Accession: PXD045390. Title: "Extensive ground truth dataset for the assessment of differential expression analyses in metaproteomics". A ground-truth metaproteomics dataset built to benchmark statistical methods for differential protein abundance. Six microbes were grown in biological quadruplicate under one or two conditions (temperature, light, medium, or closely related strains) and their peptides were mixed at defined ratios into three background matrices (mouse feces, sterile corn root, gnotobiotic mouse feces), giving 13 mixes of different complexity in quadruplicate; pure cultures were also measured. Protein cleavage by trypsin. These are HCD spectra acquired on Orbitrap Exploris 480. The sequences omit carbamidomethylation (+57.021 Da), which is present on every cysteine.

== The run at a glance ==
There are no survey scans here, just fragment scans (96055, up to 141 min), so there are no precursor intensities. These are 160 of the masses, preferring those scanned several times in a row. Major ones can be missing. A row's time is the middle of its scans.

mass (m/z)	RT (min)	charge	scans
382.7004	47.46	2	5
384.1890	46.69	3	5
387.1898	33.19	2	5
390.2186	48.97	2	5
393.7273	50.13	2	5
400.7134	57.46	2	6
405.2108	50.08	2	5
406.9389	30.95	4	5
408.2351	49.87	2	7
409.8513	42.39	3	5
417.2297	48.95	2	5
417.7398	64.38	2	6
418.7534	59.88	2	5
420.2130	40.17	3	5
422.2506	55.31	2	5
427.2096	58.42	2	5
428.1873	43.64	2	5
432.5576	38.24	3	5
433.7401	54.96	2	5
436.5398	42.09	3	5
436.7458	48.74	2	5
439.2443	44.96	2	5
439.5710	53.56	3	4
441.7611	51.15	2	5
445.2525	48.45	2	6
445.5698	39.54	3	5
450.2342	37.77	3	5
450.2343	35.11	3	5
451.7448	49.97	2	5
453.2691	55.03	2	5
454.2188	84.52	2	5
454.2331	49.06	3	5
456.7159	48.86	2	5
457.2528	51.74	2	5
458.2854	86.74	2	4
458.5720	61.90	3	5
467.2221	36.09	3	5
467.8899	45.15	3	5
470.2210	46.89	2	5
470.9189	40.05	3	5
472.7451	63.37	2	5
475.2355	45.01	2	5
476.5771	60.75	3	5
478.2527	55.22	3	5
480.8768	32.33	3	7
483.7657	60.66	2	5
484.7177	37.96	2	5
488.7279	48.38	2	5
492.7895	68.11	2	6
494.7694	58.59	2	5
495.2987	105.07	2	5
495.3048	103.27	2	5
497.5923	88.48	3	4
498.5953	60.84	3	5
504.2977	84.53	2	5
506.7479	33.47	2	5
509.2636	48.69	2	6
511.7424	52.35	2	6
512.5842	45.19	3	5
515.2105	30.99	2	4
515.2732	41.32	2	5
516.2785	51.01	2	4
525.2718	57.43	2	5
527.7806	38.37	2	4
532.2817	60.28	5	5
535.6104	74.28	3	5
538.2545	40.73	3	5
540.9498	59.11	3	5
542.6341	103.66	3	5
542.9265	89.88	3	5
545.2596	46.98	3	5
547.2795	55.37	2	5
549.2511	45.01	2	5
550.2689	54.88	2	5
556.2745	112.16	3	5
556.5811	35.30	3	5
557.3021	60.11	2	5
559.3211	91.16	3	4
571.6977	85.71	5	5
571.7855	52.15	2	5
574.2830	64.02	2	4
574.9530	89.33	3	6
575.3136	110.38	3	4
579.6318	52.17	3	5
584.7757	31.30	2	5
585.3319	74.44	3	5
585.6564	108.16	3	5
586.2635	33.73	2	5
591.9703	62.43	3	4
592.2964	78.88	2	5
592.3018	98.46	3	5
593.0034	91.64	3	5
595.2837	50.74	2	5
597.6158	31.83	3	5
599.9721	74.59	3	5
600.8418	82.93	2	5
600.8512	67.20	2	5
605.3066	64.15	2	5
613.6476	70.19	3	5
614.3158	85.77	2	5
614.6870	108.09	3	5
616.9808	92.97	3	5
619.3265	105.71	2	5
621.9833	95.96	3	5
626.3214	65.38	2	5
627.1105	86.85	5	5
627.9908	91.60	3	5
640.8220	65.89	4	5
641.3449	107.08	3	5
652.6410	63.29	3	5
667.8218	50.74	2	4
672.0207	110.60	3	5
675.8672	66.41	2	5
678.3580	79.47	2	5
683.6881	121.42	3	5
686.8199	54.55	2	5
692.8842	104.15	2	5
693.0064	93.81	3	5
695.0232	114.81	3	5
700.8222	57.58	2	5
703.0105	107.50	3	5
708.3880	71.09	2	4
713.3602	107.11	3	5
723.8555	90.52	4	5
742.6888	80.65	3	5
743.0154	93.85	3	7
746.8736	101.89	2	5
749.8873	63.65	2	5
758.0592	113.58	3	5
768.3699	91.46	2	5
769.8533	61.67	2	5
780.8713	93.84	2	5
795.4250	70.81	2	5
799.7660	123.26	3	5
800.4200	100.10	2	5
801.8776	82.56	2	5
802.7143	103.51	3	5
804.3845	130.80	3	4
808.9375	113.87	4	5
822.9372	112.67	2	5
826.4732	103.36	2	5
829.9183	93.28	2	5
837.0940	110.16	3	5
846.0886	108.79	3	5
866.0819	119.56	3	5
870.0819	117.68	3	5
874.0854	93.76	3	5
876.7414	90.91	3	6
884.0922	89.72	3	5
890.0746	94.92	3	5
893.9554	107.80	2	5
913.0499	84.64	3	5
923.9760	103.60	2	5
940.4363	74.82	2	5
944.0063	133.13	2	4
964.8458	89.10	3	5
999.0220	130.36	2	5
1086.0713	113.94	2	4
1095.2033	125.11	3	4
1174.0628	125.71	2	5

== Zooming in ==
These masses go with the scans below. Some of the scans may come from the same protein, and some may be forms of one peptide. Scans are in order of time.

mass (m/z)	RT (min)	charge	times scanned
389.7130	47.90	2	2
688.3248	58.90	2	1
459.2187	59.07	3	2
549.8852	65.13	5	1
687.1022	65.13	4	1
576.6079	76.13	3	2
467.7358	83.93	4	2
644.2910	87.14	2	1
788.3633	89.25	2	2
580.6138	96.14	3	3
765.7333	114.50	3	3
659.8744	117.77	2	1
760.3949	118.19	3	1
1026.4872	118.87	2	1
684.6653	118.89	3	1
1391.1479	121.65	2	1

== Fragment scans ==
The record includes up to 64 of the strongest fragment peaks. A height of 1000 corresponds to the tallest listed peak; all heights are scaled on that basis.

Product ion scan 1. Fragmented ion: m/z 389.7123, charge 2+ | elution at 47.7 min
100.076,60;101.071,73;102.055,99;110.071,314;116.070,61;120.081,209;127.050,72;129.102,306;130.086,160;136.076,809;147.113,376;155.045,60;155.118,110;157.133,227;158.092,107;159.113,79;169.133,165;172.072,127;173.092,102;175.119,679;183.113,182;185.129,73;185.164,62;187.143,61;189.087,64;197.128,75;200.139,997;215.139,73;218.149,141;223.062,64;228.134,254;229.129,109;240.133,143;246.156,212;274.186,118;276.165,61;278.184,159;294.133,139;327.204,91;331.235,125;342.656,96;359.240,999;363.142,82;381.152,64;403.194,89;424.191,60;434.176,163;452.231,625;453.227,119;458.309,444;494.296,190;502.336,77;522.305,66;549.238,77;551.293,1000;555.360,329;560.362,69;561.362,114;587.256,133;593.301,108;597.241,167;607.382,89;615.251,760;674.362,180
ID: NLVGYGR
Est. probability: 70%
From: Chitooligosaccharide deacetylase (RL3587, Q1MDA1, Rhizobium johnstonii), if the peptide is right
Peaks accounted for:
100.076,60 <?>;101.071,73 <?>;102.055,99 <?>;110.071,314 <?>;116.070,61 <?>;120.081,209 <?>;127.050,72 <?>;129.102,306 <?>;130.086,160 <?>;136.076,809 <immonium Y>;147.113,376 <?>;155.045,60 <?>;155.118,110 <?>;157.133,227 <?>;158.092,107 <y_1-NH3>;159.113,79 <?>;169.133,165 <?>;172.072,127 <?>;173.092,102 <?>;175.119,679 <y_1>;183.113,182 <?>;185.129,73 <?>;185.164,62 <?>;187.143,61 <?>;189.087,64 <?>;197.128,75 <?>;200.139,997 <a_2>;215.139,73 <?>;218.149,141 <?>;223.062,64 <?>;228.134,254 <b_2>;229.129,109 <?>;240.133,143 <?>;246.156,212 <?>;274.186,118 <?>;276.165,61 <?>;278.184,159 <?>;294.133,139 <?>;327.204,91 <b_3>;331.235,125 <?>;342.656,96 <?>;359.240,999 <?>;363.142,82 <?>;381.152,64 <?>;403.194,89 <?>;424.191,60 <?>;434.176,163 <?>;452.231,625 <y_4>;453.227,119 <?>;458.309,444 <?>;494.296,190 <?>;502.336,77 <?>;522.305,66 <?>;549.238,77 <?>;551.293,1000 <y_5>;555.360,329 <?>;560.362,69 <?>;561.362,114 <?>;587.256,133 <?>;593.301,108 <?>;597.241,167 <?>;607.382,89 <?>;615.251,760 <?>;674.362,180 <?>
Probable co-eluting peptide: EGHGAYPVLAR (3+), giving y_2 246.156, y_3 359.240, b_4 381.152, y_4 458.309, y_5 555.360, b_6 615.251

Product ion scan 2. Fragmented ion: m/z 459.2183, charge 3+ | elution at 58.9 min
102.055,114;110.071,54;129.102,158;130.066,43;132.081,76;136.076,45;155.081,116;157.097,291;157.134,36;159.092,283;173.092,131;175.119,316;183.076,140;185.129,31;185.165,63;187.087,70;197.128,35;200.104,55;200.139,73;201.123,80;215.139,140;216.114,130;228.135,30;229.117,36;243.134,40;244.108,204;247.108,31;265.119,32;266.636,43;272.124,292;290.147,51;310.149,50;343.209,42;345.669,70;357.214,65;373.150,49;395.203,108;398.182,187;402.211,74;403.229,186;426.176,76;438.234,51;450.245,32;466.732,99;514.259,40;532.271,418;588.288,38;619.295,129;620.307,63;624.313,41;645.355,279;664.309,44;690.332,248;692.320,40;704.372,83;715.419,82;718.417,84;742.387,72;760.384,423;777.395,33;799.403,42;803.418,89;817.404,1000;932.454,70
ID: EAGWEIASHGYR
Est. probability: 99%
From: Chitooligosaccharide deacetylase (RL3587, Q1MDA1, Rhizobium johnstonii)
Peaks accounted for:
102.055,114 <a_1>;110.071,54 <immonium H>;129.102,158 <?>;130.066,43 <?>;132.081,76 <?>;136.076,45 <immonium Y>;155.081,116 <?>;157.097,291 <?>;157.134,36 <?>;159.092,283 <immonium W>;173.092,131 <a_2>;175.119,316 <y_1>;183.076,140 <b_2-H2O>;185.129,31 <?>;185.165,63 <?>;187.087,70 <?>;197.128,35 <?>;200.104,55 <?>;200.139,73 <?>;201.123,80 <?>;215.139,140 <?>;216.114,130 <?>;228.135,30 <?>;229.117,36 <?>;243.134,40 <?>;244.108,204 <?>;247.108,31 <?>;265.119,32 <?>;266.636,43 <y_4^2>;272.124,292 <?>;290.147,51 <?>;310.149,50 <y_5^2>;343.209,42 <?>;345.669,70 <y_6^2>;357.214,65 <?>;373.150,49 <GWE internal>;395.203,108 <y_3>;398.182,187 <?>;402.211,74 <y_7^2>;403.229,186 <?>;426.176,76 <b_4-H2O>;438.234,51 <?>;450.245,32 <?>;466.732,99 <y_8^2>;514.259,40 <?>;532.271,418 <?>;588.288,38 <y_10^2>;619.295,129 <y_5>;620.307,63 <?>;624.313,41 <?>;645.355,279 <?>;664.309,44 <?>;690.332,248 <y_6>;692.320,40 <?>;704.372,83 <?>;715.419,82 <?>;718.417,84 <?>;742.387,72 <?>;760.384,423 <?>;777.395,33 <?>;799.403,42 <?>;803.418,89 <y_7>;817.404,1000 <?>;932.454,70 <y_8>
Probable co-eluting peptide: VGDLELDR (2+), giving b_2 157.097, b_3 272.124, y_2 290.147, y_3 403.229, y_4 532.271, y_5 645.355, y_6 760.384, y_7 817.404

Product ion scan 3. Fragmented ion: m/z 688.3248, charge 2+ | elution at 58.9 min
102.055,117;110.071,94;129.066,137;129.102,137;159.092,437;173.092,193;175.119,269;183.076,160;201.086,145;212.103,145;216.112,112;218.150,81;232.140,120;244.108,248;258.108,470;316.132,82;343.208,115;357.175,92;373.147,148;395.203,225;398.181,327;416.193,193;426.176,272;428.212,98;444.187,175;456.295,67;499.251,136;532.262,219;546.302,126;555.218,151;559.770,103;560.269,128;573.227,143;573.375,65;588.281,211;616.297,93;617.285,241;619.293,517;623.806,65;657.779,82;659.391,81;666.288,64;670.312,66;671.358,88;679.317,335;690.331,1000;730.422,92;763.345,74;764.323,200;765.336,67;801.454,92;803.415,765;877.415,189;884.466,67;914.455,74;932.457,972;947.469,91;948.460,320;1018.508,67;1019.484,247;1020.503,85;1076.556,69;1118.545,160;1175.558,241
The same neutral mass as scan 2, at another charge and at about the same time. Shared peaks include scan 2's y_1, y_3, y_5, y_6, y_7, y_8 and y_10^2.
ID: EAGWEIASHGYR
Est. probability: 99%
From: Chitooligosaccharide deacetylase (RL3587, Q1MDA1, Rhizobium johnstonii)
Peaks accounted for:
102.055,117 <a_1>;110.071,94 <immonium H>;129.066,137 <AG internal>;129.102,137 <?>;159.092,437 <immonium W>;173.092,193 <a_2>;175.119,269 <y_1>;183.076,160 <b_2-H2O>;201.086,145 <b_2>;212.103,145 <?>;216.112,112 <GW-CO internal>;218.150,81 <?>;232.140,120 <?>;244.108,248 <GW internal>;258.108,470 <b_3>;316.132,82 <?>;343.208,115 <?>;357.175,92 <?>;373.147,148 <?>;395.203,225 <y_3>;398.181,327 <?>;416.193,193 <a_4>;426.176,272 <b_4-H2O>;428.212,98 <?>;444.187,175 <b_4>;456.295,67 <?>;499.251,136 <?>;532.262,219 <y_4>;546.302,126 <?>;555.218,151 <b_5-H2O>;559.770,103 <y_9^2>;560.269,128 <y_9^2 13C>;573.227,143 <b_5>;573.375,65 <?>;588.281,211 <y_10^2>;616.297,93 <?>;617.285,241 <?>;619.293,517 <y_5>;623.806,65 <y_11^2>;657.779,82 <?>;659.391,81 <?>;666.288,64 <?>;670.312,66 <?>;671.358,88 <?>;679.317,335 <parent-H2O^2>;690.331,1000 <y_6>;730.422,92 <?>;763.345,74 <?>;764.323,200 <?>;765.336,67 <?>;801.454,92 <?>;803.415,765 <y_7>;877.415,189 <?>;884.466,67 <?>;914.455,74 <?>;932.457,972 <y_8>;947.469,91 <?>;948.460,320 <?>;1018.508,67 <?>;1019.484,247 <?>;1020.503,85 <?>;1076.556,69 <?>;1118.545,160 <y_9>;1175.558,241 <y_10>

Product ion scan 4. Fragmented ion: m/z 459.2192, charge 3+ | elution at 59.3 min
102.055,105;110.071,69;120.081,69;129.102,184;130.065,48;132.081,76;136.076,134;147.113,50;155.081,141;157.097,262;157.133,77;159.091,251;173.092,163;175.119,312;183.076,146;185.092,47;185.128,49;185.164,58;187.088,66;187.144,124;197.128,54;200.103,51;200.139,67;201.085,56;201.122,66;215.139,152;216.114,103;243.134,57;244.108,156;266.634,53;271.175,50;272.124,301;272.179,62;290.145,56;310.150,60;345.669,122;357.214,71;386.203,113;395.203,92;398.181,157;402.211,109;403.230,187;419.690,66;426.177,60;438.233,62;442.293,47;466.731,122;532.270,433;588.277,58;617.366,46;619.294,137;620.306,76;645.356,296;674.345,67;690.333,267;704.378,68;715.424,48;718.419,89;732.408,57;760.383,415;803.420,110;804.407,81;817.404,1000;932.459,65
Same neutral mass as scan 3, in a different charge state and at about the same time. The peaks in common include that scan's b_2, y_1, y_3, y_5, y_6, y_7, y_8 and y_10^2.
ID: EAGWEIASHGYR
Est. probability: 99%
From: Chitooligosaccharide deacetylase (RL3587, Q1MDA1, Rhizobium johnstonii)
Peaks accounted for:
102.055,105 <a_1>;110.071,69 <immonium H>;120.081,69 <?>;129.102,184 <?>;130.065,48 <?>;132.081,76 <?>;136.076,134 <immonium Y>;147.113,50 <?>;155.081,141 <?>;157.097,262 <?>;157.133,77 <?>;159.091,251 <immonium W>;173.092,163 <a_2>;175.119,312 <y_1>;183.076,146 <b_2-H2O>;185.092,47 <?>;185.128,49 <?>;185.164,58 <?>;187.088,66 <?>;187.144,124 <?>;197.128,54 <?>;200.103,51 <?>;200.139,67 <?>;201.085,56 <b_2>;201.122,66 <?>;215.139,152 <?>;216.114,103 <?>;243.134,57 <?>;244.108,156 <?>;266.634,53 <y_4^2>;271.175,50 <?>;272.124,301 <?>;272.179,62 <?>;290.145,56 <?>;310.150,60 <y_5^2>;345.669,122 <y_6^2>;357.214,71 <?>;386.203,113 <?>;395.203,92 <y_3>;398.181,157 <?>;402.211,109 <y_7^2>;403.230,187 <?>;419.690,66 <?>;426.177,60 <b_4-H2O>;438.233,62 <?>;442.293,47 <?>;466.731,122 <y_8^2>;532.270,433 <?>;588.277,58 <y_10^2>;617.366,46 <?>;619.294,137 <y_5>;620.306,76 <?>;645.356,296 <?>;674.345,67 <?>;690.333,267 <y_6>;704.378,68 <?>;715.424,48 <?>;718.419,89 <?>;732.408,57 <?>;760.383,415 <?>;803.420,110 <y_7>;804.407,81 <?>;817.404,1000 <?>;932.459,65 <y_8>
Probable co-eluting peptide: VGDLELDR (2+), giving b_2 157.097, b_3 272.124, y_2 290.145, y_3 403.230, y_4 532.270, y_5 645.356, y_6 760.383, y_7 817.404

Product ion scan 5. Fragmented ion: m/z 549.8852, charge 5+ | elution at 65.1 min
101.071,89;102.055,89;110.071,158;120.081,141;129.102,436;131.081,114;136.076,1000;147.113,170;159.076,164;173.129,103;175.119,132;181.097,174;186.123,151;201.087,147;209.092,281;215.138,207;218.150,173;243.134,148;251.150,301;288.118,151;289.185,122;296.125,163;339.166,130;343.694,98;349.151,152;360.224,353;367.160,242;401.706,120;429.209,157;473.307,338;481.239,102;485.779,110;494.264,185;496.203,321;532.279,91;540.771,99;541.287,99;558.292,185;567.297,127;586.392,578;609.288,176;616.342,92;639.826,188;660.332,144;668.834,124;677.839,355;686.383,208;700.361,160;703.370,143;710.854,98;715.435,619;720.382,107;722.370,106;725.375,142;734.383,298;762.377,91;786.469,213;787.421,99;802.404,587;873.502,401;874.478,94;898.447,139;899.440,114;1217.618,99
ID: LHTELTGERPYGLYQGKPSDNTLR
Est. probability: 90%
From: Chitooligosaccharide deacetylase (RL3587, Q1MDA1, Rhizobium johnstonii)
Peaks accounted for:
101.071,89 <immonium Q>;102.055,89 <immonium E>;110.071,158 <immonium H>;120.081,141 <?>;129.102,436 <?>;131.081,114 <?>;136.076,1000 <immonium Y>;147.113,170 <?>;159.076,164 <?>;173.129,103 <?>;175.119,132 <y_1>;181.097,174 <?>;186.123,151 <y_3-H2O^2>;201.087,147 <?>;209.092,281 <?>;215.138,207 <?>;218.150,173 <?>;243.134,148 <?>;251.150,301 <b_2>;288.118,151 <TGE internal>;289.185,122 <?>;296.125,163 <?>;339.166,130 <?>;343.694,98 <?>;349.151,152 <YQG internal>;360.224,353 <?>;367.160,242 <?>;401.706,120 <y_7^2>;429.209,157 <?>;473.307,338 <?>;481.239,102 <b_4>;485.779,110 <?>;494.264,185 <y_9^2>;496.203,321 <?>;532.279,91 <?>;540.771,99 <?>;541.287,99 <?>;558.292,185 <y_10^2>;567.297,127 <?>;586.392,578 <?>;609.288,176 <?>;616.342,92 <?>;639.826,188 <y_11^2>;660.332,144 <?>;668.834,124 <b_12-H2O^2>;677.839,355 <b_12^2>;686.383,208 <?>;700.361,160 <?>;703.370,143 <?>;710.854,98 <?>;715.435,619 <?>;720.382,107 <?>;722.370,106 <?>;725.375,142 <b_13-H2O^2>;734.383,298 <b_13^2>;762.377,91 <?>;786.469,213 <?>;787.421,99 <?>;802.404,587 <y_7>;873.502,401 <?>;874.478,94 <?>;898.447,139 <?>;899.440,114 <b_16-H2O^2>;1217.618,99 <?>

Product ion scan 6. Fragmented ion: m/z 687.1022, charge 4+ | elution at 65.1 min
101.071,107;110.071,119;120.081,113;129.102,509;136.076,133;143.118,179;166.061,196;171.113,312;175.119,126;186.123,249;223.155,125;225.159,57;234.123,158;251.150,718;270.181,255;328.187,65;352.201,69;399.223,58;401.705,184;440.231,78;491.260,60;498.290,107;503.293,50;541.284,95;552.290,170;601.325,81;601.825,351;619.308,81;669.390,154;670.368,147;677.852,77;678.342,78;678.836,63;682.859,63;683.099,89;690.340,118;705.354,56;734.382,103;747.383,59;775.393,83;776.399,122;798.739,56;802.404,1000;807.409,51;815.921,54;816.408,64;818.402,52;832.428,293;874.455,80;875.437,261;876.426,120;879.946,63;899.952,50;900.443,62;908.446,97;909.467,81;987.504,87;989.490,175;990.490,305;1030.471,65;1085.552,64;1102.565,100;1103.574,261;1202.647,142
The same neutral mass as scan 5, in a different charge state and at about the same time. Shared peaks include scan 5's b_2, b_12^2, b_13^2, y_1, y_7 and y_7^2.
ID: LHTELTGERPYGLYQGKPSDNTLR
Est. probability: 90%
From: Chitooligosaccharide deacetylase (RL3587, Q1MDA1, Rhizobium johnstonii)
Peaks accounted for:
101.071,107 <immonium Q>;110.071,119 <immonium H>;120.081,113 <?>;129.102,509 <?>;136.076,133 <immonium Y>;143.118,179 <?>;166.061,196 <?>;171.113,312 <?>;175.119,126 <y_1>;186.123,249 <y_3-H2O^2>;223.155,125 <a_2>;225.159,57 <?>;234.123,158 <?>;251.150,718 <b_2>;270.181,255 <?>;328.187,65 <?>;352.201,69 <b_3>;399.223,58 <?>;401.705,184 <y_7^2>;440.231,78 <?>;491.260,60 <?>;498.290,107 <?>;503.293,50 <y_4>;541.284,95 <?>;552.290,170 <?>;601.325,81 <?>;601.825,351 <?>;619.308,81 <?>;669.390,154 <?>;670.368,147 <?>;677.852,77 <b_12^2>;678.342,78 <?>;678.836,63 <?>;682.859,63 <parent-NH3^4>;683.099,89 <?>;690.340,118 <?>;705.354,56 <y_6>;734.382,103 <b_13^2>;747.383,59 <?>;775.393,83 <?>;776.399,122 <?>;798.739,56 <y_21^3>;802.404,1000 <y_7>;807.409,51 <b_14-NH3^2>;815.921,54 <b_14^2>;816.408,64 <?>;818.402,52 <?>;832.428,293 <y_22^3>;874.455,80 <?>;875.437,261 <?>;876.426,120 <?>;879.946,63 <b_15^2>;899.952,50 <b_16-NH3^2>;900.443,62 <?>;908.446,97 <b_16^2>;909.467,81 <?>;987.504,87 <?>;989.490,175 <?>;990.490,305 <?>;1030.471,65 <?>;1085.552,64 <?>;1102.565,100 <?>;1103.574,261 <?>;1202.647,142 <?>
Probable co-eluting peptide: AVVLDVDVEKER (2+), giving b_2 171.113, b_3 270.181, b_5 498.290, y_6 775.393, y_8 989.490, y_9 1102.565

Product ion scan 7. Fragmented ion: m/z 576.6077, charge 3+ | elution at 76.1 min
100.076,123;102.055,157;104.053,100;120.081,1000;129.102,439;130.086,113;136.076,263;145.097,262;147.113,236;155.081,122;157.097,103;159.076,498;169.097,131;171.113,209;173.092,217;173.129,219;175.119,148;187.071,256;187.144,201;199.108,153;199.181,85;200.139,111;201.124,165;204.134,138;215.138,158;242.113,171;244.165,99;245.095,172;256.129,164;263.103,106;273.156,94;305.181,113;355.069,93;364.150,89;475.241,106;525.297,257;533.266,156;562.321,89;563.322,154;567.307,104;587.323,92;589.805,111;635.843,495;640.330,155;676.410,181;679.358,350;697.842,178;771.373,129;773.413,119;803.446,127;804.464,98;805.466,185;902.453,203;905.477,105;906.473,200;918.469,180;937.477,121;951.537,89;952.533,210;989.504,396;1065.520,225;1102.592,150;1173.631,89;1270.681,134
ID: DAFDTLYEEGKAGSPK
Est. probability: 99%
From: Chitooligosaccharide deacetylase (RL3587, Q1MDA1, Rhizobium johnstonii)
Peaks accounted for:
100.076,123 <?>;102.055,157 <immonium E>;104.053,100 <?>;120.081,1000 <immonium F>;129.102,439 <y_1-H2O>;130.086,113 <y_1-NH3>;136.076,263 <immonium Y>;145.097,262 <?>;147.113,236 <y_1>;155.081,122 <?>;157.097,103 <y_3-H2O^2>;159.076,498 <a_2>;169.097,131 <?>;171.113,209 <?>;173.092,217 <?>;173.129,219 <?>;175.119,148 <?>;187.071,256 <b_2>;187.144,201 <?>;199.108,153 <?>;199.181,85 <?>;200.139,111 <?>;201.124,165 <?>;204.134,138 <?>;215.138,158 <?>;242.113,171 <GSP internal>;244.165,99 <y_2>;245.095,172 <?>;256.129,164 <?>;263.103,106 <?>;273.156,94 <?>;305.181,113 <?>;355.069,93 <?>;364.150,89 <FDT internal>;475.241,106 <?>;525.297,257 <?>;533.266,156 <y_10^2>;562.321,89 <?>;563.322,154 <?>;567.307,104 <?>;587.323,92 <?>;589.805,111 <y_11^2>;635.843,495 <?>;640.330,155 <y_12^2>;676.410,181 <?>;679.358,350 <?>;697.842,178 <y_13^2>;771.373,129 <y_14^2>;773.413,119 <y_8>;803.446,127 <?>;804.464,98 <?>;805.466,185 <?>;902.453,203 <y_9>;905.477,105 <?>;906.473,200 <?>;918.469,180 <?>;937.477,121 <?>;951.537,89 <?>;952.533,210 <?>;989.504,396 <?>;1065.520,225 <y_10>;1102.592,150 <?>;1173.631,89 <?>;1270.681,134 <?>

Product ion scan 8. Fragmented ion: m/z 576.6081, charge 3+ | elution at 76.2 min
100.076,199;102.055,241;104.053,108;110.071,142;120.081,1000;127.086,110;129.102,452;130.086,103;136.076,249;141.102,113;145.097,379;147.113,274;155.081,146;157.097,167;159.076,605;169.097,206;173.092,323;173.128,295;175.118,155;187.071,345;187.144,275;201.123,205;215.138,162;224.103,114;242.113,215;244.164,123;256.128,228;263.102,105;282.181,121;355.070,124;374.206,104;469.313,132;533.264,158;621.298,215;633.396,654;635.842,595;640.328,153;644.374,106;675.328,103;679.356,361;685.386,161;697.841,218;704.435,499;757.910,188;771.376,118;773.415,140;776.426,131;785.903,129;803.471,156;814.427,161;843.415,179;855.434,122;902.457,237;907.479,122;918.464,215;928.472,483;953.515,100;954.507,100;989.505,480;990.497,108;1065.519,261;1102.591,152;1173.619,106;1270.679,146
Same precursor as scan 7 and at about the same time. Recurring here: scan 7's y_2, y_8, y_9, y_10, y_10^2, y_12^2, y_13^2 and y_14^2.
ID: DAFDTLYEEGKAGSPK
Est. probability: 99%
From: Chitooligosaccharide deacetylase (RL3587, Q1MDA1, Rhizobium johnstonii)
Peaks accounted for:
100.076,199 <?>;102.055,241 <immonium E>;104.053,108 <?>;110.071,142 <?>;120.081,1000 <immonium F>;127.086,110 <?>;129.102,452 <y_1-H2O>;130.086,103 <y_1-NH3>;136.076,249 <immonium Y>;141.102,113 <?>;145.097,379 <?>;147.113,274 <y_1>;155.081,146 <?>;157.097,167 <y_3-H2O^2>;159.076,605 <a_2>;169.097,206 <?>;173.092,323 <?>;173.128,295 <?>;175.118,155 <?>;187.071,345 <b_2>;187.144,275 <?>;201.123,205 <?>;215.138,162 <?>;224.103,114 <GSP-H2O internal>;242.113,215 <GSP internal>;244.164,123 <y_2>;256.128,228 <?>;263.102,105 <?>;282.181,121 <?>;355.070,124 <?>;374.206,104 <?>;469.313,132 <?>;533.264,158 <y_10^2>;621.298,215 <?>;633.396,654 <?>;635.842,595 <?>;640.328,153 <y_12^2>;644.374,106 <y_7>;675.328,103 <?>;679.356,361 <?>;685.386,161 <?>;697.841,218 <y_13^2>;704.435,499 <?>;757.910,188 <?>;771.376,118 <y_14^2>;773.415,140 <y_8>;776.426,131 <?>;785.903,129 <?>;803.471,156 <?>;814.427,161 <?>;843.415,179 <?>;855.434,122 <?>;902.457,237 <y_9>;907.479,122 <?>;918.464,215 <?>;928.472,483 <?>;953.515,100 <?>;954.507,100 <?>;989.505,480 <?>;990.497,108 <?>;1065.519,261 <y_10>;1102.591,152 <?>;1173.619,106 <?>;1270.679,146 <?>

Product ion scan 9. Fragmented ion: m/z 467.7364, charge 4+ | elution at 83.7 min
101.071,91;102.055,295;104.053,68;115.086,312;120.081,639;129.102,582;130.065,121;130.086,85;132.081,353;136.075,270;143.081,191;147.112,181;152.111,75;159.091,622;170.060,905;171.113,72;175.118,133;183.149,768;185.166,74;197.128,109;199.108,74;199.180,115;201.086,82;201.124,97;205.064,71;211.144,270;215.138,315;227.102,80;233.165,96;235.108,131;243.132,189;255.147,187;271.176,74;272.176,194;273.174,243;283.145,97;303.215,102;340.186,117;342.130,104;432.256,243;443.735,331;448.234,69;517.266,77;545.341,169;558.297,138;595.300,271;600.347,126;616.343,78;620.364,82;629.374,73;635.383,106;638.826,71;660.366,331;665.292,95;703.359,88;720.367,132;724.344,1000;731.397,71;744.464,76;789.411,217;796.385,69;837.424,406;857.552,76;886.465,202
ID: WLEYKDFPEDLERK
Est. probability: 99%
From: Chitooligosaccharide deacetylase (RL3587, Q1MDA1, Rhizobium johnstonii)
Peaks accounted for:
101.071,91 <?>;102.055,295 <immonium E>;104.053,68 <?>;115.086,312 <?>;120.081,639 <immonium F>;129.102,582 <y_1-H2O>;130.065,121 <?>;130.086,85 <y_1-NH3>;132.081,353 <?>;136.075,270 <immonium Y>;143.081,191 <?>;147.112,181 <y_1>;152.111,75 <y_2^2>;159.091,622 <immonium W>;170.060,905 <?>;171.113,72 <?>;175.118,133 <?>;183.149,768 <?>;185.166,74 <?>;197.128,109 <?>;199.108,74 <?>;199.180,115 <?>;201.086,82 <?>;201.124,97 <?>;205.064,71 <?>;211.144,270 <?>;215.138,315 <?>;227.102,80 <?>;233.165,96 <?>;235.108,131 <?>;243.132,189 <?>;255.147,187 <?>;271.176,74 <?>;272.176,194 <a_2>;273.174,243 <y_4^2>;283.145,97 <?>;303.215,102 <y_2>;340.186,117 <?>;342.130,104 <PED internal>;432.256,243 <y_3>;443.735,331 <y_7^2>;448.234,69 <?>;517.266,77 <y_8^2>;545.341,169 <y_4>;558.297,138 <?>;595.300,271 <?>;600.347,126 <?>;616.343,78 <?>;620.364,82 <?>;629.374,73 <?>;635.383,106 <?>;638.826,71 <y_10^2>;660.366,331 <y_5>;665.292,95 <?>;703.359,88 <?>;720.367,132 <b_5>;724.344,1000 <?>;731.397,71 <?>;744.464,76 <?>;789.411,217 <y_6>;796.385,69 <?>;837.424,406 <?>;857.552,76 <?>;886.465,202 <y_7>

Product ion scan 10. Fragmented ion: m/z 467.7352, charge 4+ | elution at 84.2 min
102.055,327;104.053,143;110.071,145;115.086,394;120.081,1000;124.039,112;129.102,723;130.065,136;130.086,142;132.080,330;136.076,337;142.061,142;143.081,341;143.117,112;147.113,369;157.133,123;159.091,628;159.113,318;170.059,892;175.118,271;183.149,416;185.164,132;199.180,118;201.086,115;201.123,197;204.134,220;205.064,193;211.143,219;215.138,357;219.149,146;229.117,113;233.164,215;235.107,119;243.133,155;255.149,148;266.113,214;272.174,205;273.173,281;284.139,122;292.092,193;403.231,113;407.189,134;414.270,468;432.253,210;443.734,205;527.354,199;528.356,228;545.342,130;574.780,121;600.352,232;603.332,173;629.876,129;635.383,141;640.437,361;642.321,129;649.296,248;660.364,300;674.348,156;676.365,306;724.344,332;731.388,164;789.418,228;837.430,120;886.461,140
Same precursor as scan 9 and at about the same time. Shared peaks include that scan's y_1, y_3, y_4, y_4^2, y_5, y_6, y_7 and y_7^2.
ID: WLEYKDFPEDLERK
Est. probability: 99%
From: Chitooligosaccharide deacetylase (RL3587, Q1MDA1, Rhizobium johnstonii)
Peaks accounted for:
102.055,327 <immonium E>;104.053,143 <?>;110.071,145 <?>;115.086,394 <?>;120.081,1000 <immonium F>;124.039,112 <?>;129.102,723 <y_1-H2O>;130.065,136 <?>;130.086,142 <y_1-NH3>;132.080,330 <?>;136.076,337 <immonium Y>;142.061,142 <?>;143.081,341 <?>;143.117,112 <?>;147.113,369 <y_1>;157.133,123 <?>;159.091,628 <immonium W>;159.113,318 <?>;170.059,892 <?>;175.118,271 <?>;183.149,416 <?>;185.164,132 <?>;199.180,118 <?>;201.086,115 <?>;201.123,197 <?>;204.134,220 <?>;205.064,193 <?>;211.143,219 <?>;215.138,357 <?>;219.149,146 <?>;229.117,113 <?>;233.164,215 <?>;235.107,119 <?>;243.133,155 <?>;255.149,148 <?>;266.113,214 <?>;272.174,205 <a_2>;273.173,281 <y_4^2>;284.139,122 <?>;292.092,193 <?>;403.231,113 <?>;407.189,134 <YKD internal>;414.270,468 <?>;432.253,210 <y_3>;443.734,205 <y_7^2>;527.354,199 <?>;528.356,228 <?>;545.342,130 <y_4>;574.780,121 <y_9^2>;600.352,232 <?>;603.332,173 <?>;629.876,129 <?>;635.383,141 <?>;640.437,361 <?>;642.321,129 <?>;649.296,248 <?>;660.364,300 <y_5>;674.348,156 <?>;676.365,306 <?>;724.344,332 <?>;731.388,164 <?>;789.418,228 <y_6>;837.430,120 <?>;886.461,140 <y_7>

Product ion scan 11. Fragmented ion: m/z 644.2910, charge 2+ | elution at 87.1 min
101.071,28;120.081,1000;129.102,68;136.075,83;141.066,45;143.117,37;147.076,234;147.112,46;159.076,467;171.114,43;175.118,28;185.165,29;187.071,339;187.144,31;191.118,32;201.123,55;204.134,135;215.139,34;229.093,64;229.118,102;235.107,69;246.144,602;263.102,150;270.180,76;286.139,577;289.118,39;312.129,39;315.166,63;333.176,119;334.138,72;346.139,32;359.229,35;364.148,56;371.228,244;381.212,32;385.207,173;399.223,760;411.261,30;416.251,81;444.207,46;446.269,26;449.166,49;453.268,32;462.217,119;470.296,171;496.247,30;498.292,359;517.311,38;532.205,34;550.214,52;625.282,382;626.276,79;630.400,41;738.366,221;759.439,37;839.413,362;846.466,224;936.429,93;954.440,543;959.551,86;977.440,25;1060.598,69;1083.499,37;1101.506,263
Against scan 7, the neutral mass is about 440.23 Da lighter. Recurring here: that scan's b_2 and y_1. Moved by the same mass: scan 7's y_8 to 333.176 (y_3 here), y_9 to 462.217 (y_4 here), y_10 to 625.282 (y_5 here).
ID: DAFDTLYEEGK
Est. probability: 99%
From: Chitooligosaccharide deacetylase (RL3587, Q1MDA1, Rhizobium johnstonii)
Peaks accounted for:
101.071,28 <?>;120.081,1000 <immonium F>;129.102,68 <y_1-H2O>;136.075,83 <immonium Y>;141.066,45 <?>;143.117,37 <?>;147.076,234 <?>;147.112,46 <y_1>;159.076,467 <a_2>;171.114,43 <?>;175.118,28 <?>;185.165,29 <?>;187.071,339 <b_2>;187.144,31 <TL-CO internal>;191.118,32 <?>;201.123,55 <?>;204.134,135 <y_2>;215.139,34 <TL internal>;229.093,64 <?>;229.118,102 <?>;235.107,69 <FD-CO internal>;246.144,602 <?>;263.102,150 <FD internal>;270.180,76 <?>;286.139,577 <?>;289.118,39 <?>;312.129,39 <?>;315.166,63 <y_3-H2O>;333.176,119 <y_3>;334.138,72 <b_3>;346.139,32 <FDT-H2O internal>;359.229,35 <?>;364.148,56 <FDT internal>;371.228,244 <?>;381.212,32 <?>;385.207,173 <?>;399.223,760 <?>;411.261,30 <?>;416.251,81 <?>;444.207,46 <y_4-H2O>;446.269,26 <?>;449.166,49 <b_4>;453.268,32 <?>;462.217,119 <y_4>;470.296,171 <?>;496.247,30 <?>;498.292,359 <?>;517.311,38 <?>;532.205,34 <b_5-H2O>;550.214,52 <b_5>;625.282,382 <y_5>;626.276,79 <?>;630.400,41 <?>;738.366,221 <y_6>;759.439,37 <?>;839.413,362 <y_7>;846.466,224 <?>;936.429,93 <y_8-H2O>;954.440,543 <y_8>;959.551,86 <?>;977.440,25 <?>;1060.598,69 <?>;1083.499,37 <y_9-H2O>;1101.506,263 <y_9>
Probable co-eluting peptide: NNTISELAASIR (2+), giving y_1 175.118, b_2 229.093, y_4 446.269, y_5 517.311, y_7 759.439, y_8 846.466, y_9 959.551, y_10 1060.598

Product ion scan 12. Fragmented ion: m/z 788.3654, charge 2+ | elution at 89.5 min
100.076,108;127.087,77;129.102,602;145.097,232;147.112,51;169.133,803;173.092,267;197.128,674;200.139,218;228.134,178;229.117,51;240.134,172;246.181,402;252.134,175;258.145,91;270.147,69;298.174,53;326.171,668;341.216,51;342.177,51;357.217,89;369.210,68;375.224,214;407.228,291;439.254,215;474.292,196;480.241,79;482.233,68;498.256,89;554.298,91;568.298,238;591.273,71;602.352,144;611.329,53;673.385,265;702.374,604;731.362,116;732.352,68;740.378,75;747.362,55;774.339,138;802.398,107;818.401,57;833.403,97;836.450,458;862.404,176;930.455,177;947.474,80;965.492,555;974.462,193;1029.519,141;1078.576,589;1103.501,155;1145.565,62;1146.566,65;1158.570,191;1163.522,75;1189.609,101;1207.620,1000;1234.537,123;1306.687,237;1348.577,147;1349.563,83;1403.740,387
ID: NLNMESIYEYGSR
Est. probability: 90%
From: Chitooligosaccharide deacetylase (RL3587, Q1MDA1, Rhizobium johnstonii)
Peaks accounted for:
100.076,108 <?>;127.087,77 <?>;129.102,602 <?>;145.097,232 <?>;147.112,51 <?>;169.133,803 <?>;173.092,267 <?>;197.128,674 <?>;200.139,218 <a_2>;228.134,178 <b_2>;229.117,51 <?>;240.134,172 <?>;246.181,402 <?>;252.134,175 <?>;258.145,91 <?>;270.147,69 <?>;298.174,53 <?>;326.171,668 <?>;341.216,51 <?>;342.177,51 <b_3>;357.217,89 <?>;369.210,68 <?>;375.224,214 <?>;407.228,291 <?>;439.254,215 <?>;474.292,196 <?>;480.241,79 <?>;482.233,68 <y_4>;498.256,89 <?>;554.298,91 <?>;568.298,238 <?>;591.273,71 <?>;602.352,144 <?>;611.329,53 <?>;673.385,265 <?>;702.374,604 <?>;731.362,116 <?>;732.352,68 <?>;740.378,75 <?>;747.362,55 <?>;774.339,138 <y_6>;802.398,107 <?>;818.401,57 <?>;833.403,97 <?>;836.450,458 <?>;862.404,176 <?>;930.455,177 <?>;947.474,80 <?>;965.492,555 <?>;974.462,193 <y_8>;1029.519,141 <?>;1078.576,589 <?>;1103.501,155 <y_9>;1145.565,62 <?>;1146.566,65 <?>;1158.570,191 <?>;1163.522,75 <?>;1189.609,101 <?>;1207.620,1000 <?>;1234.537,123 <y_10>;1306.687,237 <?>;1348.577,147 <y_11>;1349.563,83 <?>;1403.740,387 <?>
Probable co-eluting peptide: ATPVELEYAQVEKV (2+), giving b_2 173.092, y_2 246.181, b_3 270.147, b_4 369.210, y_3 375.224, y_4 474.292, b_5 498.256, y_5 602.352, y_6 673.385, b_7 740.378, y_7 836.450, y_8 965.492, y_9 1078.576, y_10 1207.620, y_11 1306.687, y_12 1403.740

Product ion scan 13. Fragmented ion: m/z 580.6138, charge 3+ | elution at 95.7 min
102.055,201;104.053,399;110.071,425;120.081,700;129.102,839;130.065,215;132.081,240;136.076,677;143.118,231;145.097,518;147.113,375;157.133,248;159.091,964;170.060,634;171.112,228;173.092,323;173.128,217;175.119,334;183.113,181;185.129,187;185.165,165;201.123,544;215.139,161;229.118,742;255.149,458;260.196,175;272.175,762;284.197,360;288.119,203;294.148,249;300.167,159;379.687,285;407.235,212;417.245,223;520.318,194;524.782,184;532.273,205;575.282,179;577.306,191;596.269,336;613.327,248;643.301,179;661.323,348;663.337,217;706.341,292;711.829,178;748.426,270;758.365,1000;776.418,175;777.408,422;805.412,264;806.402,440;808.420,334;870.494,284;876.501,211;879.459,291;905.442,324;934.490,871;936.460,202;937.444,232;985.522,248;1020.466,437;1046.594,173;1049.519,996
Relative to scan 10, this peptide measures about 128.09 Da lighter. Moved by the same mass, divided by the ion's charge: scan 10's y_4 to 417.245 (y_3 here), y_5 to 532.273 (y_4 here), y_6 to 661.323 (y_5 here), y_7 to 758.365 (y_6 here), y_7^2 to 379.687 (y_6^2 here).
ID: WLEYKDFPEDLER
Est. probability: 99%
From: Chitooligosaccharide deacetylase (RL3587, Q1MDA1, Rhizobium johnstonii)
Peaks accounted for:
102.055,201 <immonium E>;104.053,399 <?>;110.071,425 <?>;120.081,700 <immonium F>;129.102,839 <?>;130.065,215 <?>;132.081,240 <?>;136.076,677 <immonium Y>;143.118,231 <?>;145.097,518 <?>;147.113,375 <?>;157.133,248 <?>;159.091,964 <immonium W>;170.060,634 <?>;171.112,228 <?>;173.092,323 <?>;173.128,217 <?>;175.119,334 <y_1>;183.113,181 <?>;185.129,187 <?>;185.165,165 <?>;201.123,544 <?>;215.139,161 <?>;229.118,742 <?>;255.149,458 <?>;260.196,175 <?>;272.175,762 <a_2>;284.197,360 <?>;288.119,203 <?>;294.148,249 <?>;300.167,159 <b_2>;379.687,285 <y_6^2>;407.235,212 <?>;417.245,223 <y_3>;520.318,194 <?>;524.782,184 <?>;532.273,205 <y_4>;575.282,179 <?>;577.306,191 <?>;596.269,336 <b_9-NH3^2>;613.327,248 <?>;643.301,179 <y_5-H2O>;661.323,348 <y_5>;663.337,217 <?>;706.341,292 <?>;711.829,178 <y_11-H2O^2>;748.426,270 <?>;758.365,1000 <y_6>;776.418,175 <?>;777.408,422 <?>;805.412,264 <?>;806.402,440 <?>;808.420,334 <?>;870.494,284 <?>;876.501,211 <?>;879.459,291 <?>;905.442,324 <y_7>;934.490,871 <?>;936.460,202 <?>;937.444,232 <?>;985.522,248 <?>;1020.466,437 <y_8>;1046.594,173 <?>;1049.519,996 <?>
Probable co-eluting peptide: THIDEPLMVEMADIK (3+), giving y_1 147.113, y_2 260.196, y_6 706.341, y_7 805.412, b_7 806.402, b_8 937.444

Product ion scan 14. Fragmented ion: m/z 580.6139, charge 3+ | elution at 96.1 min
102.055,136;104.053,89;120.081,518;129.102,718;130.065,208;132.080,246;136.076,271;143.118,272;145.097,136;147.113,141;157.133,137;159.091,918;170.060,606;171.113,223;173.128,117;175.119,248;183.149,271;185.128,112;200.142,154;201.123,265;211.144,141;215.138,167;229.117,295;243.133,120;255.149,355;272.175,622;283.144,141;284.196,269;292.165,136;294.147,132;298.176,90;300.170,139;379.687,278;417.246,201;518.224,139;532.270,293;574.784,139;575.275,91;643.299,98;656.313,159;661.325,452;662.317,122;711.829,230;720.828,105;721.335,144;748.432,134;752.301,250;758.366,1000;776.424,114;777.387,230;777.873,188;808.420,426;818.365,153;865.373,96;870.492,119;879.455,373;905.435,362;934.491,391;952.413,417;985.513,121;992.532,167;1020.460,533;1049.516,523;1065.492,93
The same precursor as scan 13 and at about the same time. Recurring here: scan 13's b_2, y_1, y_3, y_4, y_6, y_6^2, y_7 and y_8.
ID: WLEYKDFPEDLER
Est. probability: 99%
From: Chitooligosaccharide deacetylase (RL3587, Q1MDA1, Rhizobium johnstonii)
Peaks accounted for:
102.055,136 <immonium E>;104.053,89 <?>;120.081,518 <immonium F>;129.102,718 <?>;130.065,208 <?>;132.080,246 <?>;136.076,271 <immonium Y>;143.118,272 <?>;145.097,136 <?>;147.113,141 <?>;157.133,137 <?>;159.091,918 <immonium W>;170.060,606 <?>;171.113,223 <?>;173.128,117 <?>;175.119,248 <y_1>;183.149,271 <?>;185.128,112 <?>;200.142,154 <?>;201.123,265 <DL-CO internal>;211.144,141 <?>;215.138,167 <LE-CO internal>;229.117,295 <DL internal>;243.133,120 <LE internal>;255.149,355 <?>;272.175,622 <a_2>;283.144,141 <?>;284.196,269 <?>;292.165,136 <YK internal>;294.147,132 <?>;298.176,90 <?>;300.170,139 <b_2>;379.687,278 <y_6^2>;417.246,201 <y_3>;518.224,139 <?>;532.270,293 <y_4>;574.784,139 <y_9^2>;575.275,91 <?>;643.299,98 <y_5-H2O>;656.313,159 <y_10^2>;661.325,452 <?>;662.317,122 <?>;711.829,230 <y_11-H2O^2>;720.828,105 <y_11^2>;721.335,144 <y_11^2 13C>;748.432,134 <?>;752.301,250 <?>;758.366,1000 <y_6>;776.424,114 <?>;777.387,230 <y_12^2>;777.873,188 <?>;808.420,426 <?>;818.365,153 <b_6-NH3>;865.373,96 <?>;870.492,119 <?>;879.455,373 <?>;905.435,362 <y_7>;934.491,391 <?>;952.413,417 <?>;985.513,121 <?>;992.532,167 <?>;1020.460,533 <y_8>;1049.516,523 <?>;1065.492,93 <?>

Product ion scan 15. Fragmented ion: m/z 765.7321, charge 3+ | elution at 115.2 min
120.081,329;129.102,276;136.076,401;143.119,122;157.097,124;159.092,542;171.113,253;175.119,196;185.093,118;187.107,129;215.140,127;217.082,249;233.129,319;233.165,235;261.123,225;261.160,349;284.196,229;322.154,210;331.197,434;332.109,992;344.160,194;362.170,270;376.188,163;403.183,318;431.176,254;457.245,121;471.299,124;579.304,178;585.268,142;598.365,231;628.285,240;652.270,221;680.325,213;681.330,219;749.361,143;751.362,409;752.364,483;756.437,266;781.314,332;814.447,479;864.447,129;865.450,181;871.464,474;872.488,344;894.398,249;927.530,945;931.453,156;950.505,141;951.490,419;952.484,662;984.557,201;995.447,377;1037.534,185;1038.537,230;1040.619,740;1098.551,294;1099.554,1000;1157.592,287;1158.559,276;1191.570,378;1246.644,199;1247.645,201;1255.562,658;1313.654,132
ID: GVDGKPFLIIPYTLETNDM(ox)R
Est. probability: 99%
From: Chitooligosaccharide deacetylase (RL3587, Q1MDA1, Rhizobium johnstonii)
Peaks accounted for:
120.081,329 <immonium F>;129.102,276 <a_2>;136.076,401 <immonium Y>;143.119,122 <?>;157.097,124 <b_2>;159.092,542 <?>;171.113,253 <?>;175.119,196 <y_1>;185.093,118 <?>;187.107,129 <?>;215.140,127 <?>;217.082,249 <?>;233.129,319 <?>;233.165,235 <?>;261.123,225 <?>;261.160,349 <?>;284.196,229 <?>;322.154,210 <y_2>;331.197,434 <?>;332.109,992 <?>;344.160,194 <PYT-H2O internal>;362.170,270 <PYT internal>;376.188,163 <?>;403.183,318 <?>;431.176,254 <?>;457.245,121 <b_5>;471.299,124 <PFLI internal>;579.304,178 <?>;585.268,142 <?>;598.365,231 <?>;628.285,240 <y_10^2>;652.270,221 <y_5>;680.325,213 <?>;681.330,219 <?>;749.361,143 <?>;751.362,409 <?>;752.364,483 <?>;756.437,266 <?>;781.314,332 <y_6>;814.447,479 <b_8>;864.447,129 <?>;865.450,181 <?>;871.464,474 <?>;872.488,344 <?>;894.398,249 <y_7>;927.530,945 <b_9>;931.453,156 <y_8-CH4SO>;950.505,141 <?>;951.490,419 <?>;952.484,662 <?>;984.557,201 <?>;995.447,377 <y_8>;1037.534,185 <?>;1038.537,230 <?>;1040.619,740 <b_10>;1098.551,294 <?>;1099.554,1000 <?>;1157.592,287 <?>;1158.559,276 <?>;1191.570,378 <y_10-CH4SO>;1246.644,199 <?>;1247.645,201 <?>;1255.562,658 <y_10>;1313.654,132 <?>
Probable co-eluting peptide: TDDVFSIASFDPSK (2+), giving b_2 217.082, y_3 331.197, b_3 332.109, b_4 431.176, y_6 680.325, y_7 751.362, y_8 864.447, y_10 1098.551

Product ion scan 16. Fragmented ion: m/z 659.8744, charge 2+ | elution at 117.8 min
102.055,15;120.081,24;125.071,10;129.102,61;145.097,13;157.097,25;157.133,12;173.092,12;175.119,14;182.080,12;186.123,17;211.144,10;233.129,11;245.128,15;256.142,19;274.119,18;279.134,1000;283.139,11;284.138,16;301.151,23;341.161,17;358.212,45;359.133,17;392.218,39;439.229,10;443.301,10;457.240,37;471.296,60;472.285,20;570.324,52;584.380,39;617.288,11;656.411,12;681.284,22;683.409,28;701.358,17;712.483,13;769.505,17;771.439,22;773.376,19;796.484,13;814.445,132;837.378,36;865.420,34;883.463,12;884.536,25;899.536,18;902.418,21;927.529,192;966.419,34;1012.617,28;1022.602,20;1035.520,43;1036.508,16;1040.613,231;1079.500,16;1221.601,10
Against scan 15, the neutral mass is about 976.44 Da lighter. Shared peaks include that scan's b_2, b_5, b_8, b_9 and b_10.
ID: GVDGKPFLIIPY
Est. probability: 99%
From: Chitooligosaccharide deacetylase (RL3587, Q1MDA1, Rhizobium johnstonii)
Peaks accounted for:
102.055,15 <?>;120.081,24 <immonium F>;125.071,10 <?>;129.102,61 <a_2>;145.097,13 <?>;157.097,25 <b_2>;157.133,12 <?>;173.092,12 <?>;175.119,14 <?>;182.080,12 <y_1>;186.123,17 <GK internal>;211.144,10 <IP internal>;233.129,11 <?>;245.128,15 <PF internal>;256.142,19 <?>;274.119,18 <?>;279.134,1000 <y_2>;283.139,11 <?>;284.138,16 <?>;301.151,23 <DGK internal>;341.161,17 <?>;358.212,45 <PFL internal>;359.133,17 <?>;392.218,39 <y_3>;439.229,10 <b_5-H2O>;443.301,10 <?>;457.240,37 <b_5>;471.296,60 <PFLI internal>;472.285,20 <?>;570.324,52 <?>;584.380,39 <PFLII internal>;617.288,11 <?>;656.411,12 <?>;681.284,22 <?>;683.409,28 <?>;701.358,17 <b_7>;712.483,13 <?>;769.505,17 <?>;771.439,22 <?>;773.376,19 <?>;796.484,13 <?>;814.445,132 <b_8>;837.378,36 <?>;865.420,34 <?>;883.463,12 <?>;884.536,25 <?>;899.536,18 <a_9>;902.418,21 <?>;927.529,192 <b_9>;966.419,34 <?>;1012.617,28 <a_10>;1022.602,20 <b_10-H2O>;1035.520,43 <?>;1036.508,16 <?>;1040.613,231 <b_10>;1079.500,16 <?>;1221.601,10 <?>

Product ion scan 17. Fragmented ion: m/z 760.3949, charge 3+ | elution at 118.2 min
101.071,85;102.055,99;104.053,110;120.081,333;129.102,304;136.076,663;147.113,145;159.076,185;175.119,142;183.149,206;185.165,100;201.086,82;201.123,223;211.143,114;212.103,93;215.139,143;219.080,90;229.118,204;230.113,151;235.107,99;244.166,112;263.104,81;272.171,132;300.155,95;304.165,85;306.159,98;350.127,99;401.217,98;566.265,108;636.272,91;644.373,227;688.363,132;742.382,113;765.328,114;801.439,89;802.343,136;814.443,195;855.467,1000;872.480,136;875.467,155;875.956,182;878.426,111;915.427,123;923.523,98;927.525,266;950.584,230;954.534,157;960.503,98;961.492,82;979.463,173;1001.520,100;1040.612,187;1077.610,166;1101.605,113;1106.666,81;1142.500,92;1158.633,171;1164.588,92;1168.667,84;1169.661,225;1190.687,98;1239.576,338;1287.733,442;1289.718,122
Against scan 15, this peptide measures about 16.01 Da lighter. Shared peaks include that scan's b_8, b_9, b_10 and y_1. Moved by the same mass: that scan's y_5 to 636.272, y_10 to 1239.576.
ID: GVDGKPFLIIPYTLETNDMR
Est. probability: 90%
From: Chitooligosaccharide deacetylase (RL3587, Q1MDA1, Rhizobium johnstonii)
Peaks accounted for:
101.071,85 <?>;102.055,99 <immonium E>;104.053,110 <immonium M>;120.081,333 <immonium F>;129.102,304 <a_2>;136.076,663 <immonium Y>;147.113,145 <?>;159.076,185 <?>;175.119,142 <y_1>;183.149,206 <?>;185.165,100 <?>;201.086,82 <?>;201.123,223 <?>;211.143,114 <?>;212.103,93 <?>;215.139,143 <?>;219.080,90 <?>;229.118,204 <?>;230.113,151 <?>;235.107,99 <?>;244.166,112 <?>;263.104,81 <?>;272.171,132 <?>;300.155,95 <?>;304.165,85 <?>;306.159,98 <y_2>;350.127,99 <?>;401.217,98 <?>;566.265,108 <?>;636.272,91 <y_5>;644.373,227 <?>;688.363,132 <?>;742.382,113 <?>;765.328,114 <y_6>;801.439,89 <?>;802.343,136 <?>;814.443,195 <b_8>;855.467,1000 <?>;872.480,136 <?>;875.467,155 <?>;875.956,182 <?>;878.426,111 <?>;915.427,123 <?>;923.523,98 <?>;927.525,266 <b_9>;950.584,230 <?>;954.534,157 <?>;960.503,98 <?>;961.492,82 <?>;979.463,173 <y_8>;1001.520,100 <?>;1040.612,187 <b_10>;1077.610,166 <?>;1101.605,113 <?>;1106.666,81 <?>;1142.500,92 <y_9>;1158.633,171 <?>;1164.588,92 <?>;1168.667,84 <?>;1169.661,225 <?>;1190.687,98 <?>;1239.576,338 <y_10>;1287.733,442 <?>;1289.718,122 <?>
Probable co-eluting peptide: TGAEGIGSALKEYEALDDIIGR (3+), giving b_2 159.076, b_3 230.113, y_6 688.363, y_8 872.480, y_9 1001.520, y_10 1164.588

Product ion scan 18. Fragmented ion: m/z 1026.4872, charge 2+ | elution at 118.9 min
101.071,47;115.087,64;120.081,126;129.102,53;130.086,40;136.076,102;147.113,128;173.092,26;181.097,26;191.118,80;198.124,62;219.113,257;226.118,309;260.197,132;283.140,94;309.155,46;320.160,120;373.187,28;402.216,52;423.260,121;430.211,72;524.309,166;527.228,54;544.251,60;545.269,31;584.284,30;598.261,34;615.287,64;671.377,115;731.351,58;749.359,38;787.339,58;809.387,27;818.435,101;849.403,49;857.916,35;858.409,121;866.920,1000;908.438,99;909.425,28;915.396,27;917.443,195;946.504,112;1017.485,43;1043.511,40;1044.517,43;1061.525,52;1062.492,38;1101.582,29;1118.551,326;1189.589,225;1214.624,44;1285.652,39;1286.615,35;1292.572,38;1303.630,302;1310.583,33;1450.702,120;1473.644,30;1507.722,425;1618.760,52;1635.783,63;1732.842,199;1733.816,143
ID: FATPQGFNAGDQFFTYLK
Est. probability: 90%
From: Chitooligosaccharide deacetylase (RL3587, Q1MDA1, Rhizobium johnstonii)
Peaks accounted for:
101.071,47 <immonium Q>;115.087,64 <?>;120.081,126 <immonium F>;129.102,53 <y_1-H2O>;130.086,40 <y_1-NH3>;136.076,102 <immonium Y>;147.113,128 <y_1>;173.092,26 <AT internal>;181.097,26 <?>;191.118,80 <a_2>;198.124,62 <PQ-CO internal>;219.113,257 <b_2>;226.118,309 <PQ internal>;260.197,132 <y_2>;283.140,94 <PQG internal>;309.155,46 <?>;320.160,120 <b_3>;373.187,28 <?>;402.216,52 <?>;423.260,121 <y_3>;430.211,72 <PQGF internal>;524.309,166 <y_4>;527.228,54 <?>;544.251,60 <PQGFN internal>;545.269,31 <b_5>;584.284,30 <b_6-H2O>;598.261,34 <?>;615.287,64 <PQGFNA internal>;671.377,115 <y_5>;731.351,58 <b_7-H2O>;749.359,38 <b_7>;787.339,58 <?>;809.387,27 <y_14-H2O^2>;818.435,101 <?>;849.403,49 <?>;857.916,35 <y_15-H2O^2>;858.409,121 <y_15-NH3^2>;866.920,1000 <y_15^2>;908.438,99 <y_16-H2O^2>;909.425,28 <?>;915.396,27 <?>;917.443,195 <y_16^2>;946.504,112 <y_7>;1017.485,43 <parent-H2O^2>;1043.511,40 <y_8-H2O>;1044.517,43 <y_8-H2O 13C>;1061.525,52 <y_8>;1062.492,38 <?>;1101.582,29 <?>;1118.551,326 <y_9>;1189.589,225 <y_10>;1214.624,44 <?>;1285.652,39 <?>;1286.615,35 <y_11-NH3>;1292.572,38 <?>;1303.630,302 <y_11>;1310.583,33 <?>;1450.702,120 <y_12>;1473.644,30 <?>;1507.722,425 <y_13>;1618.760,52 <y_14-NH3>;1635.783,63 <y_14>;1732.842,199 <y_15>;1733.816,143 <?>

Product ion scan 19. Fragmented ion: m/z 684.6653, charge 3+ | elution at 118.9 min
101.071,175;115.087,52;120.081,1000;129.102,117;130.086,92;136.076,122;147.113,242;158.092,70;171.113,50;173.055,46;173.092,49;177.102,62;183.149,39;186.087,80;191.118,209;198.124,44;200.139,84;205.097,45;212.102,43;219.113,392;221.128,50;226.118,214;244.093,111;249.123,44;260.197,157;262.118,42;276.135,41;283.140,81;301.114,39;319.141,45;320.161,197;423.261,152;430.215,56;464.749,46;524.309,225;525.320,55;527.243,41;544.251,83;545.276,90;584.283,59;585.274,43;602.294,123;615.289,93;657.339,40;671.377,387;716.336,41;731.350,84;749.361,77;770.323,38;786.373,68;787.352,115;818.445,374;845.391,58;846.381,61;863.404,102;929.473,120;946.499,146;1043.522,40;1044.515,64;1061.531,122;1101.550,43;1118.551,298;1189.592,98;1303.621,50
Same neutral mass as scan 18, in a different charge state and at about the same time. The peaks in common include that scan's y_3, y_4, y_5, y_7, y_8, y_9, y_10 and y_11.
ID: FATPQGFNAGDQFFTYLK
Est. probability: 99%
From: Chitooligosaccharide deacetylase (RL3587, Q1MDA1, Rhizobium johnstonii)
Peaks accounted for:
101.071,175 <immonium Q>;115.087,52 <?>;120.081,1000 <immonium F>;129.102,117 <y_1-H2O>;130.086,92 <y_1-NH3>;136.076,122 <immonium Y>;147.113,242 <y_1>;158.092,70 <QG-CO internal>;171.113,50 <?>;173.055,46 <GD internal>;173.092,49 <AT internal>;177.102,62 <GF-CO internal>;183.149,39 <?>;186.087,80 <QG internal>;191.118,209 <a_2>;198.124,44 <PQ-CO internal>;200.139,84 <?>;205.097,45 <GF internal>;212.102,43 <?>;219.113,392 <b_2>;221.128,50 <FT-CO internal>;226.118,214 <PQ internal>;244.093,111 <DQ internal>;249.123,44 <FT internal>;260.197,157 <y_2>;262.118,42 <FN internal>;276.135,41 <QF internal>;283.140,81 <PQG internal>;301.114,39 <GDQ internal>;319.141,45 <GFN internal>;320.161,197 <b_3>;423.261,152 <y_3>;430.215,56 <?>;464.749,46 <y_7-H2O^2>;524.309,225 <y_4>;525.320,55 <?>;527.243,41 <?>;544.251,83 <PQGFN internal>;545.276,90 <b_5>;584.283,59 <b_6-H2O>;585.274,43 <?>;602.294,123 <b_6>;615.289,93 <PQGFNA internal>;657.339,40 <?>;671.377,387 <y_5>;716.336,41 <?>;731.350,84 <b_7-H2O>;749.361,77 <b_7>;770.323,38 <?>;786.373,68 <?>;787.352,115 <?>;818.445,374 <y_6>;845.391,58 <b_8-H2O>;846.381,61 <b_8-NH3>;863.404,102 <b_8>;929.473,120 <y_7-NH3>;946.499,146 <y_7>;1043.522,40 <y_8-H2O>;1044.515,64 <?>;1061.531,122 <y_8>;1101.550,43 <?>;1118.551,298 <y_9>;1189.592,98 <y_10>;1303.621,50 <y_11>

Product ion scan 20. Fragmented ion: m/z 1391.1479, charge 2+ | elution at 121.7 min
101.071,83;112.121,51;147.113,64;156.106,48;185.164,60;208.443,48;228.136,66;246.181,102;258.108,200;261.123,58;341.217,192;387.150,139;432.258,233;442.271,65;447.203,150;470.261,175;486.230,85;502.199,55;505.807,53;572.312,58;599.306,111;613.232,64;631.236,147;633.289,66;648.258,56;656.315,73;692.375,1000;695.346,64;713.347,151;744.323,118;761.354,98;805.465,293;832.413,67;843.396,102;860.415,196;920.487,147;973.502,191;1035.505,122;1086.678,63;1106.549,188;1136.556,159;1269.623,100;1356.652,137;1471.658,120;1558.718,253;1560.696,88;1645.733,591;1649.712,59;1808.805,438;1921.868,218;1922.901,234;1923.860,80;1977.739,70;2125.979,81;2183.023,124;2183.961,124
ID: LVQEEGGFLYSSDSYADDLPYWVK
Est. probability: 99%
From: Chitooligosaccharide deacetylase (RL3587, Q1MDA1, Rhizobium johnstonii)
Peaks accounted for:
101.071,83 <immonium Q>;112.121,51 <?>;147.113,64 <y_1>;156.106,48 <?>;185.164,60 <a_2>;208.443,48 <?>;228.136,66 <VQ internal>;246.181,102 <y_2>;258.108,200 <QE internal>;261.123,58 <PY internal>;341.217,192 <b_3>;387.150,139 <QEE internal>;432.258,233 <y_3>;442.271,65 <?>;447.203,150 <PYW internal>;470.261,175 <b_4>;486.230,85 <?>;502.199,55 <?>;505.807,53 <?>;572.312,58 <?>;599.306,111 <b_5>;613.232,64 <?>;631.236,147 <?>;633.289,66 <?>;648.258,56 <?>;656.315,73 <b_6>;692.375,1000 <y_5>;695.346,64 <b_7-H2O>;713.347,151 <b_7>;744.323,118 <?>;761.354,98 <?>;805.465,293 <y_6>;832.413,67 <?>;843.396,102 <b_8-NH3>;860.415,196 <b_8>;920.487,147 <y_7>;973.502,191 <b_9>;1035.505,122 <y_8>;1086.678,63 <?>;1106.549,188 <y_9>;1136.556,159 <b_10>;1269.623,100 <y_10>;1356.652,137 <y_11>;1471.658,120 <y_12>;1558.718,253 <y_13>;1560.696,88 <?>;1645.733,591 <y_14>;1649.712,59 <?>;1808.805,438 <y_15>;1921.868,218 <y_16>;1922.901,234 <?>;1923.860,80 <?>;1977.739,70 <?>;2125.979,81 <y_18>;2183.023,124 <y_19>;2183.961,124 <?>

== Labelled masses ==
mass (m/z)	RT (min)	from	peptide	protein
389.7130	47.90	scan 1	NLVGYGR (uncertain)	Chitooligosaccharide deacetylase (Q1MDA1), if the peptide is right
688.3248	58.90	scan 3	EAGWEIASHGYR	Chitooligosaccharide deacetylase (Q1MDA1)
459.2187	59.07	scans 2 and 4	EAGWEIASHGYR	Chitooligosaccharide deacetylase (Q1MDA1)
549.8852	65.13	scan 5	LHTELTGERPYGLYQGKPSDNTLR	Chitooligosaccharide deacetylase (Q1MDA1)
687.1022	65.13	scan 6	LHTELTGERPYGLYQGKPSDNTLR	Chitooligosaccharide deacetylase (Q1MDA1)
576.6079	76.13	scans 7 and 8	DAFDTLYEEGKAGSPK	Chitooligosaccharide deacetylase (Q1MDA1)
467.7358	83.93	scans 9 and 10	WLEYKDFPEDLERK	Chitooligosaccharide deacetylase (Q1MDA1)
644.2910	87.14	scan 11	DAFDTLYEEGK	Chitooligosaccharide deacetylase (Q1MDA1)
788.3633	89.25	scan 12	NLNMESIYEYGSR	Chitooligosaccharide deacetylase (Q1MDA1)
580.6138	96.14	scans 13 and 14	WLEYKDFPEDLER	Chitooligosaccharide deacetylase (Q1MDA1)
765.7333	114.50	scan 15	GVDGKPFLIIPYTLETNDM(ox)R	Chitooligosaccharide deacetylase (Q1MDA1)
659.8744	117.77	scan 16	GVDGKPFLIIPY	Chitooligosaccharide deacetylase (Q1MDA1)
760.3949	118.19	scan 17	GVDGKPFLIIPYTLETNDMR	Chitooligosaccharide deacetylase (Q1MDA1)
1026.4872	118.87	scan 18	FATPQGFNAGDQFFTYLK	Chitooligosaccharide deacetylase (Q1MDA1)
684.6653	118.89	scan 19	FATPQGFNAGDQFFTYLK	Chitooligosaccharide deacetylase (Q1MDA1)
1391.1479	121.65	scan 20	LVQEEGGFLYSSDSYADDLPYWVK	Chitooligosaccharide deacetylase (Q1MDA1)

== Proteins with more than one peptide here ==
- Scans 2, 3, 4, 5, 6, 7, 8, 9, 10, 11, 12, 13, 14, 15, 16, 17, 18, 19 and 20: 11 peptides of Chitooligosaccharide deacetylase (RL3587, Q1MDA1, Rhizobium johnstonii). These scans cover residues 69-81, 119-144 and 152-253 of its 307 residues. Scan 1 may belong here too.